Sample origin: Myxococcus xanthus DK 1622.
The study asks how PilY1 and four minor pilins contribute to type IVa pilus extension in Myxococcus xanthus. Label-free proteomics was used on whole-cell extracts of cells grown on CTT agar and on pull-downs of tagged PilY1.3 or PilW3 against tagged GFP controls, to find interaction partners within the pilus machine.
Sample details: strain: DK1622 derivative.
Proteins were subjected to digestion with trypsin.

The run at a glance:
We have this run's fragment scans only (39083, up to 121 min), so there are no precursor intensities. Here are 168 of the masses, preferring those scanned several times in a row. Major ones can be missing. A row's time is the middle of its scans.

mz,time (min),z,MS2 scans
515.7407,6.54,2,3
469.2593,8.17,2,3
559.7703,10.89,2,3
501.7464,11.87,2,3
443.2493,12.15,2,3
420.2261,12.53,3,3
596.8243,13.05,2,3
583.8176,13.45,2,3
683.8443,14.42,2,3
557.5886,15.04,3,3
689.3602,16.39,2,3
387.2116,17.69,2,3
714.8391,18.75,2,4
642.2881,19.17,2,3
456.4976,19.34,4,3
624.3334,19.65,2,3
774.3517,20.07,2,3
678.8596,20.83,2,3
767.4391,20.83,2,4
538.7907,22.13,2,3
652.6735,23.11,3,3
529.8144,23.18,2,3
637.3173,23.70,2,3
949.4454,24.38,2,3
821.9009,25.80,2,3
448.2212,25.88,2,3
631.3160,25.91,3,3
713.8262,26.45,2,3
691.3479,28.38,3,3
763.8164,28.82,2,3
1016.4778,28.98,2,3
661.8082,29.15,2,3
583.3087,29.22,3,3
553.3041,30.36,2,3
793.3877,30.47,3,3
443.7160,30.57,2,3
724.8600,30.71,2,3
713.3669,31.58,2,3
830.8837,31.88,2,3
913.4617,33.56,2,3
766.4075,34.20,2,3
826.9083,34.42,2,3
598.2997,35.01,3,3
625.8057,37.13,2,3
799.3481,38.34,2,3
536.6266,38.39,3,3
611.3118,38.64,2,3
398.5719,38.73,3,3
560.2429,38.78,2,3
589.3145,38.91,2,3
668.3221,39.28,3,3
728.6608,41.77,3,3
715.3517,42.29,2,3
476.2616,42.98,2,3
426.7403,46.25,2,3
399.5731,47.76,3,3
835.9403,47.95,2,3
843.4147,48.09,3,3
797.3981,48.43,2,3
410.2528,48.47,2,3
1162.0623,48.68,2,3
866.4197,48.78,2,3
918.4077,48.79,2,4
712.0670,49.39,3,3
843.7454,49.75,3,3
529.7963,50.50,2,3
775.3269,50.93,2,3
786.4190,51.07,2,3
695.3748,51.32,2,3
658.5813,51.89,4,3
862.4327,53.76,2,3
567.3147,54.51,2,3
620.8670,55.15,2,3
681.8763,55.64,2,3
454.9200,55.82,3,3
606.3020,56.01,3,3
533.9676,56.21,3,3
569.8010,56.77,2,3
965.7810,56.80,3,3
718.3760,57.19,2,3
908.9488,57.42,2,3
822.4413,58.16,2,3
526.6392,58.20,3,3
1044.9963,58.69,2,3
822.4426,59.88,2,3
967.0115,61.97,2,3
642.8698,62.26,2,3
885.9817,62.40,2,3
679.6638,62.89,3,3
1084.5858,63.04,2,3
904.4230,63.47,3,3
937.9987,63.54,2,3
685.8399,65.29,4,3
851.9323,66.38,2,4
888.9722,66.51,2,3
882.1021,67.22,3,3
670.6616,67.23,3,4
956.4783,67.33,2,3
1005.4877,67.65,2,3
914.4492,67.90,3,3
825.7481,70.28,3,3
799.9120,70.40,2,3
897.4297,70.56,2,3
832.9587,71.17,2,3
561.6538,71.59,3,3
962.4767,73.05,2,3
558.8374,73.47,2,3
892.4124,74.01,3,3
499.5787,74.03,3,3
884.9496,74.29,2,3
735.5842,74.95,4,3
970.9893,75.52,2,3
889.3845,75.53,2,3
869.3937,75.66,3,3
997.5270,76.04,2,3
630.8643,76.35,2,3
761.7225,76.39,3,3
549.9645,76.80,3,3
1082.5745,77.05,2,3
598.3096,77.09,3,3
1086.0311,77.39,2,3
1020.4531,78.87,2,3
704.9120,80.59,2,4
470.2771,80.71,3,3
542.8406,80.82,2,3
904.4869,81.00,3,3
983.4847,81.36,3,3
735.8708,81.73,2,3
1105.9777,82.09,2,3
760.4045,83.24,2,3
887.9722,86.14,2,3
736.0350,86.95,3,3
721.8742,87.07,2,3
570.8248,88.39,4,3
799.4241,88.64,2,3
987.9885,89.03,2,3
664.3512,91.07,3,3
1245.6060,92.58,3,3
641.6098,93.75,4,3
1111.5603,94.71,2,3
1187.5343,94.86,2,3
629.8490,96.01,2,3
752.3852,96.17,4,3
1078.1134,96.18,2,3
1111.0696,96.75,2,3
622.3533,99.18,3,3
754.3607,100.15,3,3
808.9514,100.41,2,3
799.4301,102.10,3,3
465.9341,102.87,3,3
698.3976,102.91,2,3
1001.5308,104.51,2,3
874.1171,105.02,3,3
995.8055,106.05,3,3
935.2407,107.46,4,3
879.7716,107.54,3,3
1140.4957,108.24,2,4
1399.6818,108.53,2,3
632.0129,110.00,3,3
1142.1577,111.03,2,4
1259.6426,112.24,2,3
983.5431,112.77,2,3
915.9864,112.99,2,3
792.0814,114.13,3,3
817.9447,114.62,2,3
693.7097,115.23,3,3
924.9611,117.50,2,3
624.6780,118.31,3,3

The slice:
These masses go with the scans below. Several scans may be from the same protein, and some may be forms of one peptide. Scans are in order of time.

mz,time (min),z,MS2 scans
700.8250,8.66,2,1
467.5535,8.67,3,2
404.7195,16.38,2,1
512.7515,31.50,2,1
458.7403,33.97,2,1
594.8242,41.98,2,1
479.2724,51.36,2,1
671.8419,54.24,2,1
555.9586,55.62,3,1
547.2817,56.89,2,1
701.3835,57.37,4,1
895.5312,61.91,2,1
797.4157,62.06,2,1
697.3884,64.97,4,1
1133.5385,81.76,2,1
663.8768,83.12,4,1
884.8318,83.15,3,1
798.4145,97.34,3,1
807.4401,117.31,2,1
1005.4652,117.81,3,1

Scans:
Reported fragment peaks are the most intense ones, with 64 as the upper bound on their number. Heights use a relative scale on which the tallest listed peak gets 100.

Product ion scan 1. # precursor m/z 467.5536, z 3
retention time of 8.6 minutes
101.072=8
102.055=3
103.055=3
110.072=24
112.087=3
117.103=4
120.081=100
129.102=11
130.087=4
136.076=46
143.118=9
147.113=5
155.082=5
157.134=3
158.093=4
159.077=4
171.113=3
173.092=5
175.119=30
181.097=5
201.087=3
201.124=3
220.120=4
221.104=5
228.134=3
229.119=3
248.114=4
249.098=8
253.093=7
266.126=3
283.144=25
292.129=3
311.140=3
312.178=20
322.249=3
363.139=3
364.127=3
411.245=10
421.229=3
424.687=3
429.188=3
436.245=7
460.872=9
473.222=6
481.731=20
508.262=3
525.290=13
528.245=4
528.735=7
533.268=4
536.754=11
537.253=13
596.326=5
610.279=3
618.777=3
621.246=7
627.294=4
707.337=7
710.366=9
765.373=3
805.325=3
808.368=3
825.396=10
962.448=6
Explained peaks: y1 at 175.119, y2 at 312.178, y3 at 411.245, y4 at 525.290, y5 at 596.326, y6 at 710.366, y7 at 825.396, y8 at 962.448, y8^2 at 481.731, y10^2 at 627.294, b2 at 311.140, b6 at 805.325, y1-NH3 at 158.093, y4-NH3 at 508.262, y7-NH3 at 808.368, y8-NH3^2 at 473.222, y9-H2O^2 at 536.754, y9-NH3^2 at 537.253, y10-NH3^2 at 618.777, a2 at 283.144, int HD at 253.093, int QH at 266.126, int YQ at 292.129, int YQH at 429.188, imm Q at 101.072, imm H at 110.072, imm R-NH3 at 112.087, imm F at 120.081, imm Y at 136.076
ID: FYQHDNANVHR - 99%

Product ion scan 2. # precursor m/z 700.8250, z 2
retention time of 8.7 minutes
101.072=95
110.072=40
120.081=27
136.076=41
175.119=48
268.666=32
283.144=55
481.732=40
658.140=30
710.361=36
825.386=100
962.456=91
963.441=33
The same neutral mass as scan 1, in a different charge state and at about the same time. The peaks in common include that scan's y1, y6, y7, y8 and y8^2.
Explained peaks: y1 at 175.119, y6 at 710.361, y7 at 825.386, y8 at 962.456, y8^2 at 481.732, a2 at 283.144, imm Q at 101.072, imm H at 110.072, imm F at 120.081, imm Y at 136.076
ID: FYQHDNANVHR - 90%

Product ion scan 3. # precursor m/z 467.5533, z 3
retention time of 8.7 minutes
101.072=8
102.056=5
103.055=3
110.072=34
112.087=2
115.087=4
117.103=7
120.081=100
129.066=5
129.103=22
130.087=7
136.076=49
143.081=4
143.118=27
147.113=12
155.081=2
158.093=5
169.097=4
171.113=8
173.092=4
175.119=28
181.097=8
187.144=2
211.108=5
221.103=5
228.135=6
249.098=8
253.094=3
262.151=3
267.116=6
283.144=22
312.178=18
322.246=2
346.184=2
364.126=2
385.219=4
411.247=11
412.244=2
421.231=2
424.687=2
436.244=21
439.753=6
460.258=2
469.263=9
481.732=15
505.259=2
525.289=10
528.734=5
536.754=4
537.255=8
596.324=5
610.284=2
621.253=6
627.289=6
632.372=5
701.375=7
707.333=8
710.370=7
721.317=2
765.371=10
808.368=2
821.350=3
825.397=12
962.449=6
The same precursor as scan 1 and at about the same time. Shared peaks include that scan's y3, y4, y5, y6, y7, y8, y8^2 and y10^2.
Explained peaks: y1 at 175.119, y2 at 312.178, y3 at 411.247, y4 at 525.289, y5 at 596.324, y6 at 710.370, y7 at 825.397, y8 at 962.449, y8^2 at 481.732, y10^2 at 627.289, y1-NH3 at 158.093, y7-NH3 at 808.368, y9-H2O^2 at 536.754, a2 at 283.144, int HD at 253.094, imm Q at 101.072, imm H at 110.072, imm R-NH3 at 112.087, imm F at 120.081, imm Y at 136.076
ID: FYQHDNANVHR - 99%

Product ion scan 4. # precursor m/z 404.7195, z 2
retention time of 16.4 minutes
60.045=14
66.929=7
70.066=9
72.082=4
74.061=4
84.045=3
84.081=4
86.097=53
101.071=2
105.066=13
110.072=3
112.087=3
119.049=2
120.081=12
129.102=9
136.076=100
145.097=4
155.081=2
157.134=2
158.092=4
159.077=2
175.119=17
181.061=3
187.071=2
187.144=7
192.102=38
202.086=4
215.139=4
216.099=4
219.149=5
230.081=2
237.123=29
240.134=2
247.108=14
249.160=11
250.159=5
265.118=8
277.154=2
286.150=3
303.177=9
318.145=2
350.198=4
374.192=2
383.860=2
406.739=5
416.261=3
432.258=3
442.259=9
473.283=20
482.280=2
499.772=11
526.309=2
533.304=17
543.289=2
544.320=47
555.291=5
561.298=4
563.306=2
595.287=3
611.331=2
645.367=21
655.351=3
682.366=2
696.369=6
Explained peaks: y1 at 175.119, y3 at 303.177, y4 at 416.261, y5 at 473.283, y6 at 544.320, y7 at 645.367, b2 at 265.118, y1-NH3 at 158.092, y3-NH3 at 286.150, b2-H2O at 247.108, b3-H2O at 318.145, a2 at 237.123, imm T at 74.061, imm L/I at 86.097, imm R-NH3 at 112.087, imm Y at 136.076
ID: YTAGLGAR - 99%

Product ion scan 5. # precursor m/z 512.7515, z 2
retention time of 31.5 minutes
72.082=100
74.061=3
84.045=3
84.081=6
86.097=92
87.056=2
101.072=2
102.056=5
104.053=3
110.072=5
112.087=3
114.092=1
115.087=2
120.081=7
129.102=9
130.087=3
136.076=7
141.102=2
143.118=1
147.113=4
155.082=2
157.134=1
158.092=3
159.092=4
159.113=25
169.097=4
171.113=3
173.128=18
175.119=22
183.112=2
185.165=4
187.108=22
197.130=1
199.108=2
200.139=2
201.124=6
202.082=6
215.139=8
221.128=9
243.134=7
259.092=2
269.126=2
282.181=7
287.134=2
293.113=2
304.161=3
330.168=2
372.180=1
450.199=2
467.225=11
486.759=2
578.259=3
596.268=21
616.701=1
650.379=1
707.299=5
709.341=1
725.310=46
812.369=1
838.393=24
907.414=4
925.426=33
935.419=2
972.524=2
Explained peaks: y1 at 175.119, y2 at 304.161, y3 at 467.225, y4 at 596.268, y5 at 725.310, y6 at 838.393, y7 at 925.426, b2 at 187.108, y1-NH3 at 158.092, y2-NH3 at 287.134, y3-NH3 at 450.199, y4-H2O at 578.259, y5-H2O at 707.299, y7-H2O at 907.414, b2-H2O at 169.097, b3-H2O at 282.181, a2 at 159.113, int SI-CO at 173.128, int SI-H2O at 183.112, int SI at 201.124, int IE-CO at 215.139, int IE at 243.134, int EE at 259.092, int EY at 293.113, int SIE at 330.168, imm V at 72.082, imm E-H2O at 84.045, imm L/I at 86.097, imm E at 102.056, imm R-NH3 at 112.087, imm Y at 136.076
ID: VSIEEYER - 99%

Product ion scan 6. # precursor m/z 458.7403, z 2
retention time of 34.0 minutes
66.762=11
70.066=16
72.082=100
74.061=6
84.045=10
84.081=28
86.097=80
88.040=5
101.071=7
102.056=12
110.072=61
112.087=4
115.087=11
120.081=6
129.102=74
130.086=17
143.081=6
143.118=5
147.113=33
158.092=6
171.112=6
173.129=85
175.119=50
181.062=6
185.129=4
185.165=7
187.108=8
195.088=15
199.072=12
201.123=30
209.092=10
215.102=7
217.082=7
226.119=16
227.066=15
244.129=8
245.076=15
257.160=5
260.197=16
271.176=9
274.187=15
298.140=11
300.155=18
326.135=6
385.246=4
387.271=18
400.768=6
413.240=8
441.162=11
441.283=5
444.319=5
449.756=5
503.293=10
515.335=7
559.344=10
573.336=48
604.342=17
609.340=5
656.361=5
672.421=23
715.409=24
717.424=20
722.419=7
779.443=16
Explained peaks: y1 at 175.119, y2 at 274.187, y3 at 387.271, y5 at 573.336, b2 at 245.076, y1-NH3 at 158.092, y2-NH3 at 257.160, y4-NH3 at 441.283, b2-H2O at 227.066, b3-H2O at 326.135, b4-H2O at 441.162, a1 at 102.056, a2 at 217.082, int DAL at 300.155, imm V at 72.082, imm E-H2O at 84.045, imm L/I at 86.097, imm D at 88.040, imm R-NH3 at 112.087
ID: EDVDALVR - 99%

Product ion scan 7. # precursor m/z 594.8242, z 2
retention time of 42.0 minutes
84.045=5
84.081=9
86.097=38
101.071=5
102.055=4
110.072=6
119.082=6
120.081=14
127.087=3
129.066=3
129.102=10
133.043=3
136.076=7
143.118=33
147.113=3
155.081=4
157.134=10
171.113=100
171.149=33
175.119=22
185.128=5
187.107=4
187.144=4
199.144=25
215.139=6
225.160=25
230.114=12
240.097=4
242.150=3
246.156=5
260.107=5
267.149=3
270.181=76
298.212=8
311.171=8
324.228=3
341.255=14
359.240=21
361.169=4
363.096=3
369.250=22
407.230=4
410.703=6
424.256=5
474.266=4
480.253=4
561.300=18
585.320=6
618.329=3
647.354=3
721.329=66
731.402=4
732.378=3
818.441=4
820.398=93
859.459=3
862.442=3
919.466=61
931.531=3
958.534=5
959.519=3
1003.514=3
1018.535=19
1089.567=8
Explained peaks: y1 at 175.119, y2 at 246.156, y3 at 359.240, y4 at 474.266, y5 at 561.300, y6 at 721.329, y6^2 at 361.169, y7 at 820.398, y7^2 at 410.703, y8 at 919.466, y9 at 1018.535, y10 at 1089.567, b2 at 171.113, b3 at 270.181, b4 at 369.250, a2 at 143.118, a4 at 341.255, int IA-CO at 157.134, int VV-CO at 171.149, int IA at 185.128, int VV at 199.144, int VC(cam) at 260.107, int VVV at 298.212, int C(cam)SD at 363.096, imm L/I at 86.097, imm C(cam) at 133.043
ID: VAVVVC(cam)SDIAR - 99%

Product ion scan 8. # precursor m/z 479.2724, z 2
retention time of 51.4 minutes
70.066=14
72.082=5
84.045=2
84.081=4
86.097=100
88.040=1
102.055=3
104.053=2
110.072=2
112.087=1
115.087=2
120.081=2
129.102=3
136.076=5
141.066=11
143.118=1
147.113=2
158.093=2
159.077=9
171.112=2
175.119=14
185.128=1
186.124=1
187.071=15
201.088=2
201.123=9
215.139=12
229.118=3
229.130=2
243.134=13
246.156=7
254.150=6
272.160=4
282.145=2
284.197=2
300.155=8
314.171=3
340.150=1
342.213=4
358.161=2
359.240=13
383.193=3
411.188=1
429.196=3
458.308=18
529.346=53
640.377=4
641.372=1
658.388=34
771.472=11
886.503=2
Explained peaks: y1 at 175.119, y2 at 246.156, y3 at 359.240, y4 at 458.308, y5 at 529.346, y6 at 658.388, y7 at 771.472, y8 at 886.503, b2 at 187.071, b3 at 300.155, b4 at 429.196, y1-NH3 at 158.093, y2-NH3 at 229.130, y3-NH3 at 342.213, y6-H2O at 640.377, b3-H2O at 282.145, b4-H2O at 411.188, a2 at 159.077, a3 at 272.160, int AV-CO at 143.118, int AV at 171.112, int LA at 185.128, int EA at 201.088, int DL-CO at 201.123, int LE-CO at 215.139, int DL at 229.118, int LE at 243.134, int AVL at 284.197, int LEA at 314.171, int DLE-H2O at 340.150, int DLE at 358.161, imm V at 72.082, imm E-H2O at 84.045, imm L/I at 86.097, imm D at 88.040, imm E at 102.055, imm R-NH3 at 112.087
ID: ADLEAVLAR - 99%

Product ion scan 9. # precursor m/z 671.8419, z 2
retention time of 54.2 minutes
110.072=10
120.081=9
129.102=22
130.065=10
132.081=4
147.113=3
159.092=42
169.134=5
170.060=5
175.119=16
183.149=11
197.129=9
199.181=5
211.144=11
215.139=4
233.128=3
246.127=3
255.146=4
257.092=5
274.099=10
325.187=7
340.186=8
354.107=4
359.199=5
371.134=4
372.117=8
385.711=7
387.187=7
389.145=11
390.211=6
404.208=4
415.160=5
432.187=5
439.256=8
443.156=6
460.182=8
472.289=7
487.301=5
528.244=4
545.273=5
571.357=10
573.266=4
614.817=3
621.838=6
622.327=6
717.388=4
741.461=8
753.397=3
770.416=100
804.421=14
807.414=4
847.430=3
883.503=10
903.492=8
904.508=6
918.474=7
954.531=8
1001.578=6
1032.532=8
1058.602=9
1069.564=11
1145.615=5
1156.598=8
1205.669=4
Explained peaks: y1 at 175.119, y4 at 487.301, y7 at 770.416, y7^2 at 385.711, y8 at 883.503, y9 at 954.531, y10 at 1069.564, y11 at 1156.598, b3 at 389.145, b4 at 460.182, b5 at 573.266, b3-H2O at 371.134, a2 at 246.127, a4 at 432.187, a5 at 545.273, int LP-CO at 183.149, int LP at 211.144, int SDAL at 387.187, imm W at 159.092
ID: WSDALPGEQLAR - 99%
Probable co-eluting peptide: VPLEVSGGVTLDR, charge 2, m/z 671.37; its peaks: b2 at 197.129, b4 at 439.256, y7 at 717.388, y8 at 804.421, y9 at 903.492, y10 at 1032.532, y11 at 1145.615

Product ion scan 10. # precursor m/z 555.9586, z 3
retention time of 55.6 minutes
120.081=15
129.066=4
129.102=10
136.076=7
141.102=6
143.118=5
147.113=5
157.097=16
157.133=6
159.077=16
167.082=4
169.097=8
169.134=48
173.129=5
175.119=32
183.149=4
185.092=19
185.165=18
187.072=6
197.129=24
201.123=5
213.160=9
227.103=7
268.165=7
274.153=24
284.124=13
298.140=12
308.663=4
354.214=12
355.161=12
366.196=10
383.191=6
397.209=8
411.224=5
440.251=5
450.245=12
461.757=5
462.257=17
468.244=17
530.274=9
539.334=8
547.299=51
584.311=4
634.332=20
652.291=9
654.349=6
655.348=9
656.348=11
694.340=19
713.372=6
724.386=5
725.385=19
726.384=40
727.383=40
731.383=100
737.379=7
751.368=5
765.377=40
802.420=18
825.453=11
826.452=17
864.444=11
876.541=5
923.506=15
Explained peaks: y1 at 175.119, y4 at 450.245, y5 at 547.299, y5^2 at 274.153, y6 at 634.332, y7 at 731.383, y7^2 at 366.196, y8 at 802.420, b4 at 397.209, b5 at 468.244, b7 at 694.340, b8 at 765.377, b9 at 864.444, y5-NH3 at 530.274, y6-H2O^2 at 308.663, y7-H2O at 713.372, a2 at 183.149, a5 at 440.251, a8 at 737.379, int GA at 129.066, int PA-CO at 141.102, int PS-CO at 157.097, int AD-CO at 159.077, int PS-H2O at 167.082, int PA at 169.097, int PS at 185.092, int AD at 187.072, int PE at 227.103, int VAP at 268.165, int PAD at 284.124, int APE at 298.140, int PADA at 355.161, imm F at 120.081
ID: LPADAPEAVAPSPGAFR - 99%

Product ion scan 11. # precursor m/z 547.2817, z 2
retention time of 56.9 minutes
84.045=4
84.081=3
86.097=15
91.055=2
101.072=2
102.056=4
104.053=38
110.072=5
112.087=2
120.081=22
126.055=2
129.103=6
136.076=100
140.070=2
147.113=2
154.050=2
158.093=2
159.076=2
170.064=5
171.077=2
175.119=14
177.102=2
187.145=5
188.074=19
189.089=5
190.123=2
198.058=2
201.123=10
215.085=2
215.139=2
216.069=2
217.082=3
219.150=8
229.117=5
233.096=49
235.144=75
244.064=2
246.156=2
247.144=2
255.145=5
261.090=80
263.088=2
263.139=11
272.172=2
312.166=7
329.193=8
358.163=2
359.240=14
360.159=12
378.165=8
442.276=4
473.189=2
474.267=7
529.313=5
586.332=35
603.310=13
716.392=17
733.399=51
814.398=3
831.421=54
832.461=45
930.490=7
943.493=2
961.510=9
Explained peaks: y1 at 175.119, y2 at 246.156, y3 at 359.240, y4 at 474.267, y5 at 603.310, y6 at 716.392, y7 at 831.421, y8 at 930.490, b2 at 263.139, b3 at 378.165, y1-NH3 at 158.093, y7-NH3 at 814.398, b3-H2O at 360.159, a2 at 235.144, int DI-CO at 201.123, int DI at 229.117, int DIE at 358.163, int DIED at 473.189, imm E-H2O at 84.045, imm L/I at 86.097, imm E at 102.056, imm R-NH3 at 112.087, imm Y at 136.076
ID: YVDIEDLAR - 99%
Probable co-eluting peptide: MEVFGSLGPR, charge 2, m/z 546.78; its peaks: b2 at 261.090, y2 at 272.172, y3 at 329.193, y4 at 442.276, y5 at 529.313, y6 at 586.332, y7 at 733.399, y9 at 961.510

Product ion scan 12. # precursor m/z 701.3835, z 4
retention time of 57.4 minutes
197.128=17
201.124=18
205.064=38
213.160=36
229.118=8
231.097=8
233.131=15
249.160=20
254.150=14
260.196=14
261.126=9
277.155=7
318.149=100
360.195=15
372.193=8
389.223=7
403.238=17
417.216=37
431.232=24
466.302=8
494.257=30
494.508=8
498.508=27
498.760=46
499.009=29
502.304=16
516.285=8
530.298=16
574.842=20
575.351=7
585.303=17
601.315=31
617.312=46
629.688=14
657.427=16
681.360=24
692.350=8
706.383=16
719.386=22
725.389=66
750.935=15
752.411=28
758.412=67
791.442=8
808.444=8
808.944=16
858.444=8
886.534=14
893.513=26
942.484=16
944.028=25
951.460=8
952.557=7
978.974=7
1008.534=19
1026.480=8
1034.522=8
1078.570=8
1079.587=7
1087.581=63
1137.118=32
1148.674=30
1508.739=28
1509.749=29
Explained peaks: y2 at 260.196, y6 at 657.427, y9 at 952.557, y11 at 1148.674, y11^2 at 574.842, y14^2 at 750.935, y15^2 at 808.444, y17^2 at 893.513, y18^2 at 944.028, y18^3 at 629.688, y19^2 at 1008.534, y20^3 at 706.383, y21^2 at 1087.581, y21^3 at 725.389, y22^2 at 1137.118, y22^3 at 758.412, y23^3 at 791.442, b3 at 318.149, b4 at 431.232, b5 at 530.298, y21-H2O^2 at 1078.570, b3-CH4SO at 254.150, b5-CH4SO at 466.302, b15-H2O at 1508.739, a4 at 403.238, a5 at 502.304, int PV at 197.128, int ID-CO at 201.124, int GM(ox) at 205.064, int LV at 213.160, int ID at 229.118, int TE at 231.097, int M(ox)L-CO at 233.131, int M(ox)L at 261.126, int M(ox)LV at 360.195, int GM(ox)LV at 417.216, y15^2 isotope at 808.944, b15-H2O isotope at 1509.749
ID: IGM(ox)LVVGTETGIDHSKPVASHVQGLLK - 99%

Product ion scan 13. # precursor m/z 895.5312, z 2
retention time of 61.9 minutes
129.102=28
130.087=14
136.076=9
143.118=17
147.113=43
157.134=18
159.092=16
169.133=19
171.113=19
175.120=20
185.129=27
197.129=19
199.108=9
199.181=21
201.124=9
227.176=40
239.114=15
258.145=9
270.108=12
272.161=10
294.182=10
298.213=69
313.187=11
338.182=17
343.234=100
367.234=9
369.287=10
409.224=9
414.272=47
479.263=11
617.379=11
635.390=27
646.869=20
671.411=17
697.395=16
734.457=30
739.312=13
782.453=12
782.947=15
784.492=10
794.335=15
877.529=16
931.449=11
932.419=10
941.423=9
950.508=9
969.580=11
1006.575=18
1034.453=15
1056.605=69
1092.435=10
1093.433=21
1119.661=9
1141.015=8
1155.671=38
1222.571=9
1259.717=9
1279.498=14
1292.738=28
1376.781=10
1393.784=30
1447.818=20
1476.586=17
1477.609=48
Explained peaks: y1 at 147.113, y3 at 343.234, y4 at 414.272, y7 at 671.411, y8 at 784.492, y10 at 969.580, y11 at 1056.605, y12 at 1155.671, y13 at 1292.738, y13^2 at 646.869, y14 at 1393.784, y14^2 at 697.395, y16^2 at 782.453, b2 at 227.176, b3 at 298.213, b6 at 635.390, b7 at 734.457, b10 at 1006.575, b11 at 1119.661, b14 at 1376.781, b15 at 1447.818, y1-H2O at 129.102, y1-NH3 at 130.087, b6-H2O at 617.379, b13-H2O at 1259.717, a2 at 199.181, int AV-CO at 143.118, int LA-CO at 157.134, int PV-CO at 169.133, int AV at 171.113, int LA at 185.129, int PV at 197.129, int VT at 201.124, int TH at 239.114, int GTV at 258.145, int AVT at 272.161, int VTH at 338.182, int VAPV at 367.234, y16^2 isotope at 782.947
ID: ILAVTHVSNALGTVAPVK - 99%

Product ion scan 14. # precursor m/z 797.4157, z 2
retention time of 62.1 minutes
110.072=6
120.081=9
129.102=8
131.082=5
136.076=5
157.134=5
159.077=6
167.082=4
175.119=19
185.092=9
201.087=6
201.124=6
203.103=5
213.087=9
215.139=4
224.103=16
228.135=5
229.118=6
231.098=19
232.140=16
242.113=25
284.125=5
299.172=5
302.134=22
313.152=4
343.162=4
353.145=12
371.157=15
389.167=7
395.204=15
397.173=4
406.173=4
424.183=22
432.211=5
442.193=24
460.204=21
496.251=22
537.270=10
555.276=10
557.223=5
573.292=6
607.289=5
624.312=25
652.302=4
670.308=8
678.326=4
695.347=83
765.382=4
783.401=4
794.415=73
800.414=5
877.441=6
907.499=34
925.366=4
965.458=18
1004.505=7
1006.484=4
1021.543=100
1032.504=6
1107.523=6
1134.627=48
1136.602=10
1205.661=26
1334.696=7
Explained peaks: y1 at 175.119, y2 at 232.140, y3 at 395.204, y4 at 496.251, y5 at 624.312, y6 at 695.347, y7 at 794.415, y8 at 907.499, y9 at 1021.543, y10 at 1134.627, y11 at 1205.661, y12 at 1334.696, b2 at 159.077, b4 at 389.167, b5 at 460.204, b6 at 573.292, b8 at 800.414, y5-NH3 at 607.289, y6-NH3 at 678.326, b3-H2O at 242.113, b4-H2O at 371.157, b5-H2O at 442.193, b6-H2O at 555.276, b7-NH3 at 670.308, a2 at 131.082, a5 at 432.211, int TT-H2O at 185.092, int EA at 201.087, int TT at 203.103, int TE-H2O at 213.087, int IN at 228.135, int TE at 231.098, int TEA-H2O at 284.125, int AIN at 299.172, int TEA at 302.134, imm Y at 136.076
ID: GTTEAINLVAQTYGR - 99%

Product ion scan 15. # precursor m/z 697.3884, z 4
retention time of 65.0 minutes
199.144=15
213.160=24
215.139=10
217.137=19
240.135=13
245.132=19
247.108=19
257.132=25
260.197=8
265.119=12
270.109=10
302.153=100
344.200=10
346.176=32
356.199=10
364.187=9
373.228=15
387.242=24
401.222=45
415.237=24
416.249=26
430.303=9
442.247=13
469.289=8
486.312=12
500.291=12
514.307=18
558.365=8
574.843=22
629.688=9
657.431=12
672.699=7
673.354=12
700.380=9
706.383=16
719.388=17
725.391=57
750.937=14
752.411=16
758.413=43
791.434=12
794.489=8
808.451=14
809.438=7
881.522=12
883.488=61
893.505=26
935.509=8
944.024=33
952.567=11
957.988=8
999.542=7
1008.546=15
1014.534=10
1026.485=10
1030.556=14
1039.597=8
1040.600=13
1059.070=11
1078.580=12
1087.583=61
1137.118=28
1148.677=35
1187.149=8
Compared with scan 12, the neutral mass is about 15.98 Da lighter. The peaks in common include scan 12's y18^3, y19^2, y20^3, y21^2, y21^3, y22^2, y22^3 and y23^3. Moved by the same mass: that scan's b5 to 514.307.
Explained peaks: y2 at 260.197, y4 at 430.303, y5 at 558.365, y6 at 657.431, y7 at 794.489, y8 at 881.522, y9 at 952.567, y11 at 1148.677, y11^2 at 574.843, y14^2 at 750.937, y15^2 at 808.451, y17^2 at 893.505, y18^2 at 944.024, y18^3 at 629.688, y19^2 at 1008.546, y19^3 at 672.699, y20^2 at 1059.070, y20^3 at 706.383, y21^2 at 1087.583, y21^3 at 725.391, y22^2 at 1137.118, y22^3 at 758.413, y23^3 at 791.434, b3 at 302.153, b4 at 415.237, b5 at 514.307, y18-NH3^2 at 935.509, y19-H2O^2 at 999.542, y21-H2O^2 at 1078.580, a4 at 387.242, a5 at 486.312, int VV at 199.144, int LV at 213.160, int ML-CO at 217.137, int ML at 245.132, int MLV at 344.200, int GMLV at 401.222
ID: IGMLVVGTETGIDHSKPVASHVQGLLK - 99%

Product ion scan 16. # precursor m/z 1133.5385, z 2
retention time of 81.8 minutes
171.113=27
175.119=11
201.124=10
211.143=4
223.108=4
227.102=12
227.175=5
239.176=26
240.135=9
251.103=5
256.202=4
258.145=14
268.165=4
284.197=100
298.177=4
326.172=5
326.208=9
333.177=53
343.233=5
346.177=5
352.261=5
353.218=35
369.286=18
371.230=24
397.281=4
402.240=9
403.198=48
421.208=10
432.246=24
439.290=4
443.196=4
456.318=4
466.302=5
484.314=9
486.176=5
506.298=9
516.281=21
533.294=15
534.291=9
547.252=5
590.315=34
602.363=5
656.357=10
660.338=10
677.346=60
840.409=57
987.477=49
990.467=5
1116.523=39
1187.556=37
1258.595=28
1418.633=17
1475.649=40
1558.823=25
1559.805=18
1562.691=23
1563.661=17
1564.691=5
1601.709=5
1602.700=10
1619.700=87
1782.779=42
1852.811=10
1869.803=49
Explained peaks: y3 at 333.177, y4 at 432.246, y5 at 533.294, y6 at 590.315, y7 at 677.346, y8 at 840.409, y9 at 987.477, y10 at 1116.523, y11 at 1187.556, y12 at 1258.595, y13 at 1418.633, y14 at 1475.649, y15 at 1562.691, y16 at 1619.700, y17 at 1782.779, y18 at 1869.803, b2 at 171.113, b3 at 284.197, b4 at 397.281, b5 at 484.314, y2-H2O at 258.145, b5-H2O at 466.302, b10-H2O at 990.467, a3 at 256.202, a4 at 369.286, a5 at 456.318, int LS at 201.124, int SY-CO at 223.108, int LL at 227.175, int SY at 251.103, int GLLS at 371.230, int LSYG at 421.208
ID: IGLLSYGSGC(cam)AAEFYSGTVGEK - 99%

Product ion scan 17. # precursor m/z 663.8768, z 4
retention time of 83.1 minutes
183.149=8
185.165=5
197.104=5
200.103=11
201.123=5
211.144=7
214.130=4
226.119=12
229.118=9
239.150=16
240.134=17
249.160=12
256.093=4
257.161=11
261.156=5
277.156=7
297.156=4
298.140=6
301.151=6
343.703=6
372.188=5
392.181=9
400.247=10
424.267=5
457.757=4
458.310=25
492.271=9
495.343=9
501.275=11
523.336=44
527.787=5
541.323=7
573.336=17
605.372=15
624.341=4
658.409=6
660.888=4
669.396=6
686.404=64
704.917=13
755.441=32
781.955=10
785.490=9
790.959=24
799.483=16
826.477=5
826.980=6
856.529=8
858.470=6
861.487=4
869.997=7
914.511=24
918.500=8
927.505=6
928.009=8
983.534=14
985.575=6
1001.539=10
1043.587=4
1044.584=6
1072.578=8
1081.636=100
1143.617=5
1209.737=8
Explained peaks: y4 at 458.310, y5 at 573.336, y7 at 785.490, y8 at 856.529, y10 at 1081.636, y10^2 at 541.323, y11 at 1209.737, y11^2 at 605.372, y12^2 at 669.396, y13^2 at 704.917, y14^2 at 755.441, y15^2 at 790.959, y16^2 at 826.477, y17^2 at 869.997, y18^2 at 927.505, b2 at 214.130, b4 at 424.267, b5 at 523.336, b6 at 686.404, b6^2 at 343.703, b7 at 799.483, b7^2 at 400.247, b8 at 914.511, b8^2 at 457.757, b9 at 1001.539, b9^2 at 501.275, b10 at 1072.578, b11 at 1143.617, y2-NH3 at 257.161, y12-NH3^2 at 660.888, y15-H2O^2 at 781.955, y17-NH3^2 at 861.487, y18-H2O^2 at 918.500, b2-NH3 at 197.104, b9-H2O at 983.534, b9-H2O^2 at 492.271, b10-H2O^2 at 527.787, a5 at 495.343, a6 at 658.409, a10 at 1044.584, int PL-CO at 183.149, int AQ at 200.103, int LD-CO at 201.123, int PL at 211.144, int PQ at 226.119, int LD at 229.118, int YL-CO at 249.160, int YL at 277.156, int PQA at 297.156, int TAQ at 301.151, int ATAQ at 372.188, int YLD at 392.181, y16^2 isotope at 826.980, y18^2 isotope at 928.009
ID: GRPLVYLDSAATAQKPQAVIDALVR - 99%

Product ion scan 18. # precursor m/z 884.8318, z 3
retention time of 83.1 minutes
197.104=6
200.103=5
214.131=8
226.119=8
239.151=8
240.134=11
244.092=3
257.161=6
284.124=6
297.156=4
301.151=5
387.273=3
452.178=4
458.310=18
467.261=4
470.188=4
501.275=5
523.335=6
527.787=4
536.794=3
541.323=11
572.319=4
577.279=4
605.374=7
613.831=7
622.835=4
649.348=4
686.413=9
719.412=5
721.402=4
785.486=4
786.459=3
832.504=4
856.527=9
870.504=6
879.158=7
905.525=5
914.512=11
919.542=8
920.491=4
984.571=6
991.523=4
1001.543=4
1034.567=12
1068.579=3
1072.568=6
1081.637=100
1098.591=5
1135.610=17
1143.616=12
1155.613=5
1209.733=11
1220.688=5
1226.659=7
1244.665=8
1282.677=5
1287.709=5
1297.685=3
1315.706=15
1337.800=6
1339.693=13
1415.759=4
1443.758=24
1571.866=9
Same neutral mass as scan 17, at another charge and at about the same time. Shared peaks include scan 17's b11, y4, y7, y8, y10, y10^2, y11 and y11^2.
Explained peaks: y3 at 387.273, y4 at 458.310, y6 at 686.413, y7 at 785.486, y8 at 856.527, y10 at 1081.637, y10^2 at 541.323, y11 at 1209.733, y11^2 at 605.374, y12 at 1337.800, b2 at 214.131, b5 at 523.335, b8 at 914.512, b9 at 1001.543, b9^2 at 501.275, b10 at 1072.568, b10^2 at 536.794, b11 at 1143.616, b11^2 at 572.319, b12 at 1244.665, b12^2 at 622.835, b13 at 1315.706, b14 at 1443.758, b15 at 1571.866, y2-NH3 at 257.161, b2-NH3 at 197.104, b10-H2O^2 at 527.787, b12-H2O at 1226.659, b12-H2O^2 at 613.831, b13-H2O at 1297.685, b13-H2O^2 at 649.348, a13 at 1287.709, a14 at 1415.759, precursor-NH3^3 at 879.158, int AQ at 200.103, int PQ at 226.119, int PQA at 297.156, int TAQ at 301.151
ID: GRPLVYLDSAATAQKPQAVIDALVR - 99%

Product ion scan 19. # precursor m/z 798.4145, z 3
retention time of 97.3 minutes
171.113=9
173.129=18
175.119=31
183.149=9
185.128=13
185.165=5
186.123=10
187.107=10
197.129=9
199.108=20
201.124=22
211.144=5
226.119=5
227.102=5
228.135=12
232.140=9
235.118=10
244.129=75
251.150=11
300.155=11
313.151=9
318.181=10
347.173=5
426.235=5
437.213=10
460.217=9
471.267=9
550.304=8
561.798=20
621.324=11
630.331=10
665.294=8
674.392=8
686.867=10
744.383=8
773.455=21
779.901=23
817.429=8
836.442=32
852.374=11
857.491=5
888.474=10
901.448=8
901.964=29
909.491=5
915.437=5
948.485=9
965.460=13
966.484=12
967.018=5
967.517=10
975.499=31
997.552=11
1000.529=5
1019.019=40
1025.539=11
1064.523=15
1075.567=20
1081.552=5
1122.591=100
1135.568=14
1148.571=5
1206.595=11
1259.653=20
Explained peaks: y1 at 175.119, y6 at 674.392, y7 at 773.455, y8 at 888.474, y9 at 1025.539, y10 at 1122.591, y10^2 at 561.798, y11 at 1259.653, y11^2 at 630.331, y12^2 at 686.867, y13^2 at 744.383, y14^2 at 779.901, y15^2 at 836.442, y16^2 at 901.964, y17^2 at 975.499, y18^2 at 1019.019, y19^2 at 1075.567, b3 at 244.129, y11-H2O^2 at 621.324, y17-H2O^2 at 966.484, b3-H2O at 226.119, b5-H2O at 426.235, b8-H2O at 817.429, int LS-CO at 173.129, int LA at 185.128, int LS at 201.124, int HP at 235.118, int IH at 251.150, int LAD at 300.155, int ADIH at 437.213
ID: SGVLSFMLADIHPHDVGTILDR - 99%

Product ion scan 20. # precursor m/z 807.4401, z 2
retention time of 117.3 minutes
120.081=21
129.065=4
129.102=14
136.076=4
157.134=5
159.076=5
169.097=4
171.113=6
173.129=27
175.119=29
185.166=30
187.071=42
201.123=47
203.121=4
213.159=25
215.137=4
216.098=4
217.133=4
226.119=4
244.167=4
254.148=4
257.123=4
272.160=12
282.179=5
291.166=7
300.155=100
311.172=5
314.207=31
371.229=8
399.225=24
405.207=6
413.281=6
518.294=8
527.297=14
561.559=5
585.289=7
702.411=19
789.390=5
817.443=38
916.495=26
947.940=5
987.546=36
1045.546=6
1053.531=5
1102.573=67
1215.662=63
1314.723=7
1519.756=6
Explained peaks: y1 at 175.119, y3 at 405.207, y4 at 518.294, y6 at 702.411, y7 at 817.443, y8 at 916.495, y9 at 987.546, y10 at 1102.573, y11 at 1215.662, y12 at 1314.723, b2 at 187.071, b3 at 300.155, b4 at 399.225, a2 at 159.076, a3 at 272.160, a4 at 371.229, int AV at 171.113, int LV-CO at 185.166, int LV at 213.159, int LT at 215.137
ID: GELVLDAVDALLTER - 99%
Probable co-eluting peptide: SIIVLGAGAVGC(cam)EFASVFNHVGSK, charge 3, m/z 807.09; its peaks: b2 at 201.123, y3 at 291.166, b3 at 314.207, y5 at 527.297, y10 at 1045.546

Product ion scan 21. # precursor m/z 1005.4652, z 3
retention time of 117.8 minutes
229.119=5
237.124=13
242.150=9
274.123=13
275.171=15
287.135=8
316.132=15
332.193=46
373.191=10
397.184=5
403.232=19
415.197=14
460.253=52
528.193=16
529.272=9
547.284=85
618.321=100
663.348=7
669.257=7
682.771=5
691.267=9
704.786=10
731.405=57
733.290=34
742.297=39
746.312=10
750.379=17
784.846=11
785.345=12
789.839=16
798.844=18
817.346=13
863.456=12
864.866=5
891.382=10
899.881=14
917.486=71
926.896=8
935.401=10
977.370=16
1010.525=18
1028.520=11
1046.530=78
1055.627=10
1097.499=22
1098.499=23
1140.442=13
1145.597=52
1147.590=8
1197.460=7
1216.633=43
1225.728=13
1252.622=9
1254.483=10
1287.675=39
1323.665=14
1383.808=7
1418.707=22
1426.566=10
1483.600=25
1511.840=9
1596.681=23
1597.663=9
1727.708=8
Explained peaks: y3 at 275.171, y4 at 332.193, y5 at 403.232, y6 at 460.253, y7 at 547.284, y8 at 618.321, y9 at 731.405, y10 at 917.486, y11 at 1046.530, y12 at 1145.597, y13 at 1216.633, y14 at 1287.675, y15 at 1418.707, b6 at 746.312, b7 at 817.346, b8 at 977.370, b9 at 1140.442, b10 at 1197.460, b11 at 1254.483, b13 at 1426.566, b14 at 1483.600, b14^2 at 742.297, b15 at 1596.681, b15^2 at 798.844, b16 at 1727.708, b17^2 at 899.881, b18^2 at 935.401, y7-H2O at 529.272, y11-H2O at 1028.520, b12-H2O^2 at 669.257, b13-H2O^2 at 704.786, b14-H2O^2 at 733.290, b15-H2O^2 at 789.839, b17-NH3^2 at 891.382, b18-NH3^2 at 926.896, a2 at 237.124, int VE at 229.119, int AGL at 242.150, int MAA at 274.123, int GGTA at 287.135, int EW at 316.132, int AGLM at 373.191, int VEW-H2O at 397.184, int VEW at 415.197
ID: TYDTQHAC(cam)YGGTAGLMAAVEWIASGAGAGK - 99%

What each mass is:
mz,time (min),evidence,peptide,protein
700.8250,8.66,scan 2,FYQHDNANVHR,sufS
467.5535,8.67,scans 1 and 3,FYQHDNANVHR,sufS
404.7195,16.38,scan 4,YTAGLGAR,mvaS
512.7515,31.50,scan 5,VSIEEYER,mvaS
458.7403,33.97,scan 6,EDVDALVR,sufS
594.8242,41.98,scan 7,VAVVVC(cam)SDIAR,mvaS
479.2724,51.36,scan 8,ADLEAVLAR,mvaS
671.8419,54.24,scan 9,WSDALPGEQLAR,mvaS
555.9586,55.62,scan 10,LPADAPEAVAPSPGAFR,mvaS
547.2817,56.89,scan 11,YVDIEDLAR,mvaS
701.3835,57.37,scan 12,IGM(ox)LVVGTETGIDHSKPVASHVQGLLK,mvaS
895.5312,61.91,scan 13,ILAVTHVSNALGTVAPVK,sufS
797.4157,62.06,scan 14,GTTEAINLVAQTYGR,sufS
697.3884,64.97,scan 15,IGMLVVGTETGIDHSKPVASHVQGLLK,mvaS
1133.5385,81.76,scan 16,IGLLSYGSGC(cam)AAEFYSGTVGEK,mvaS
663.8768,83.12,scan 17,GRPLVYLDSAATAQKPQAVIDALVR,sufS
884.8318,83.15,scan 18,GRPLVYLDSAATAQKPQAVIDALVR,sufS
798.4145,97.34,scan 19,SGVLSFMLADIHPHDVGTILDR,sufS
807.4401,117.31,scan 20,GELVLDAVDALLTER,sufS
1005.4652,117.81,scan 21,TYDTQHAC(cam)YGGTAGLMAAVEWIASGAGAGK,mvaS

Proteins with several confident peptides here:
- Scans 1, 2, 3, 6, 13, 14, 17, 18, 19 and 20: 7 peptides of Cysteine desulfurase (sufS, Q1DD57). These scans cover residues 22-57, 94-108, 151-165, 168-185, 333-354 and 390-397 of its 407 residues.
- Scans 4, 5, 7, 8, 9, 10, 11, 12, 15, 16 and 21: 10 peptides of Hydroxymethylglutaryl-CoA synthase (mvaS, Q1D4I1). These scans cover residues 18-26, 35-42, 75-101, 108-148, 235-246, 335-356, 364-372, 376-383 and 387-403 of its 418 residues.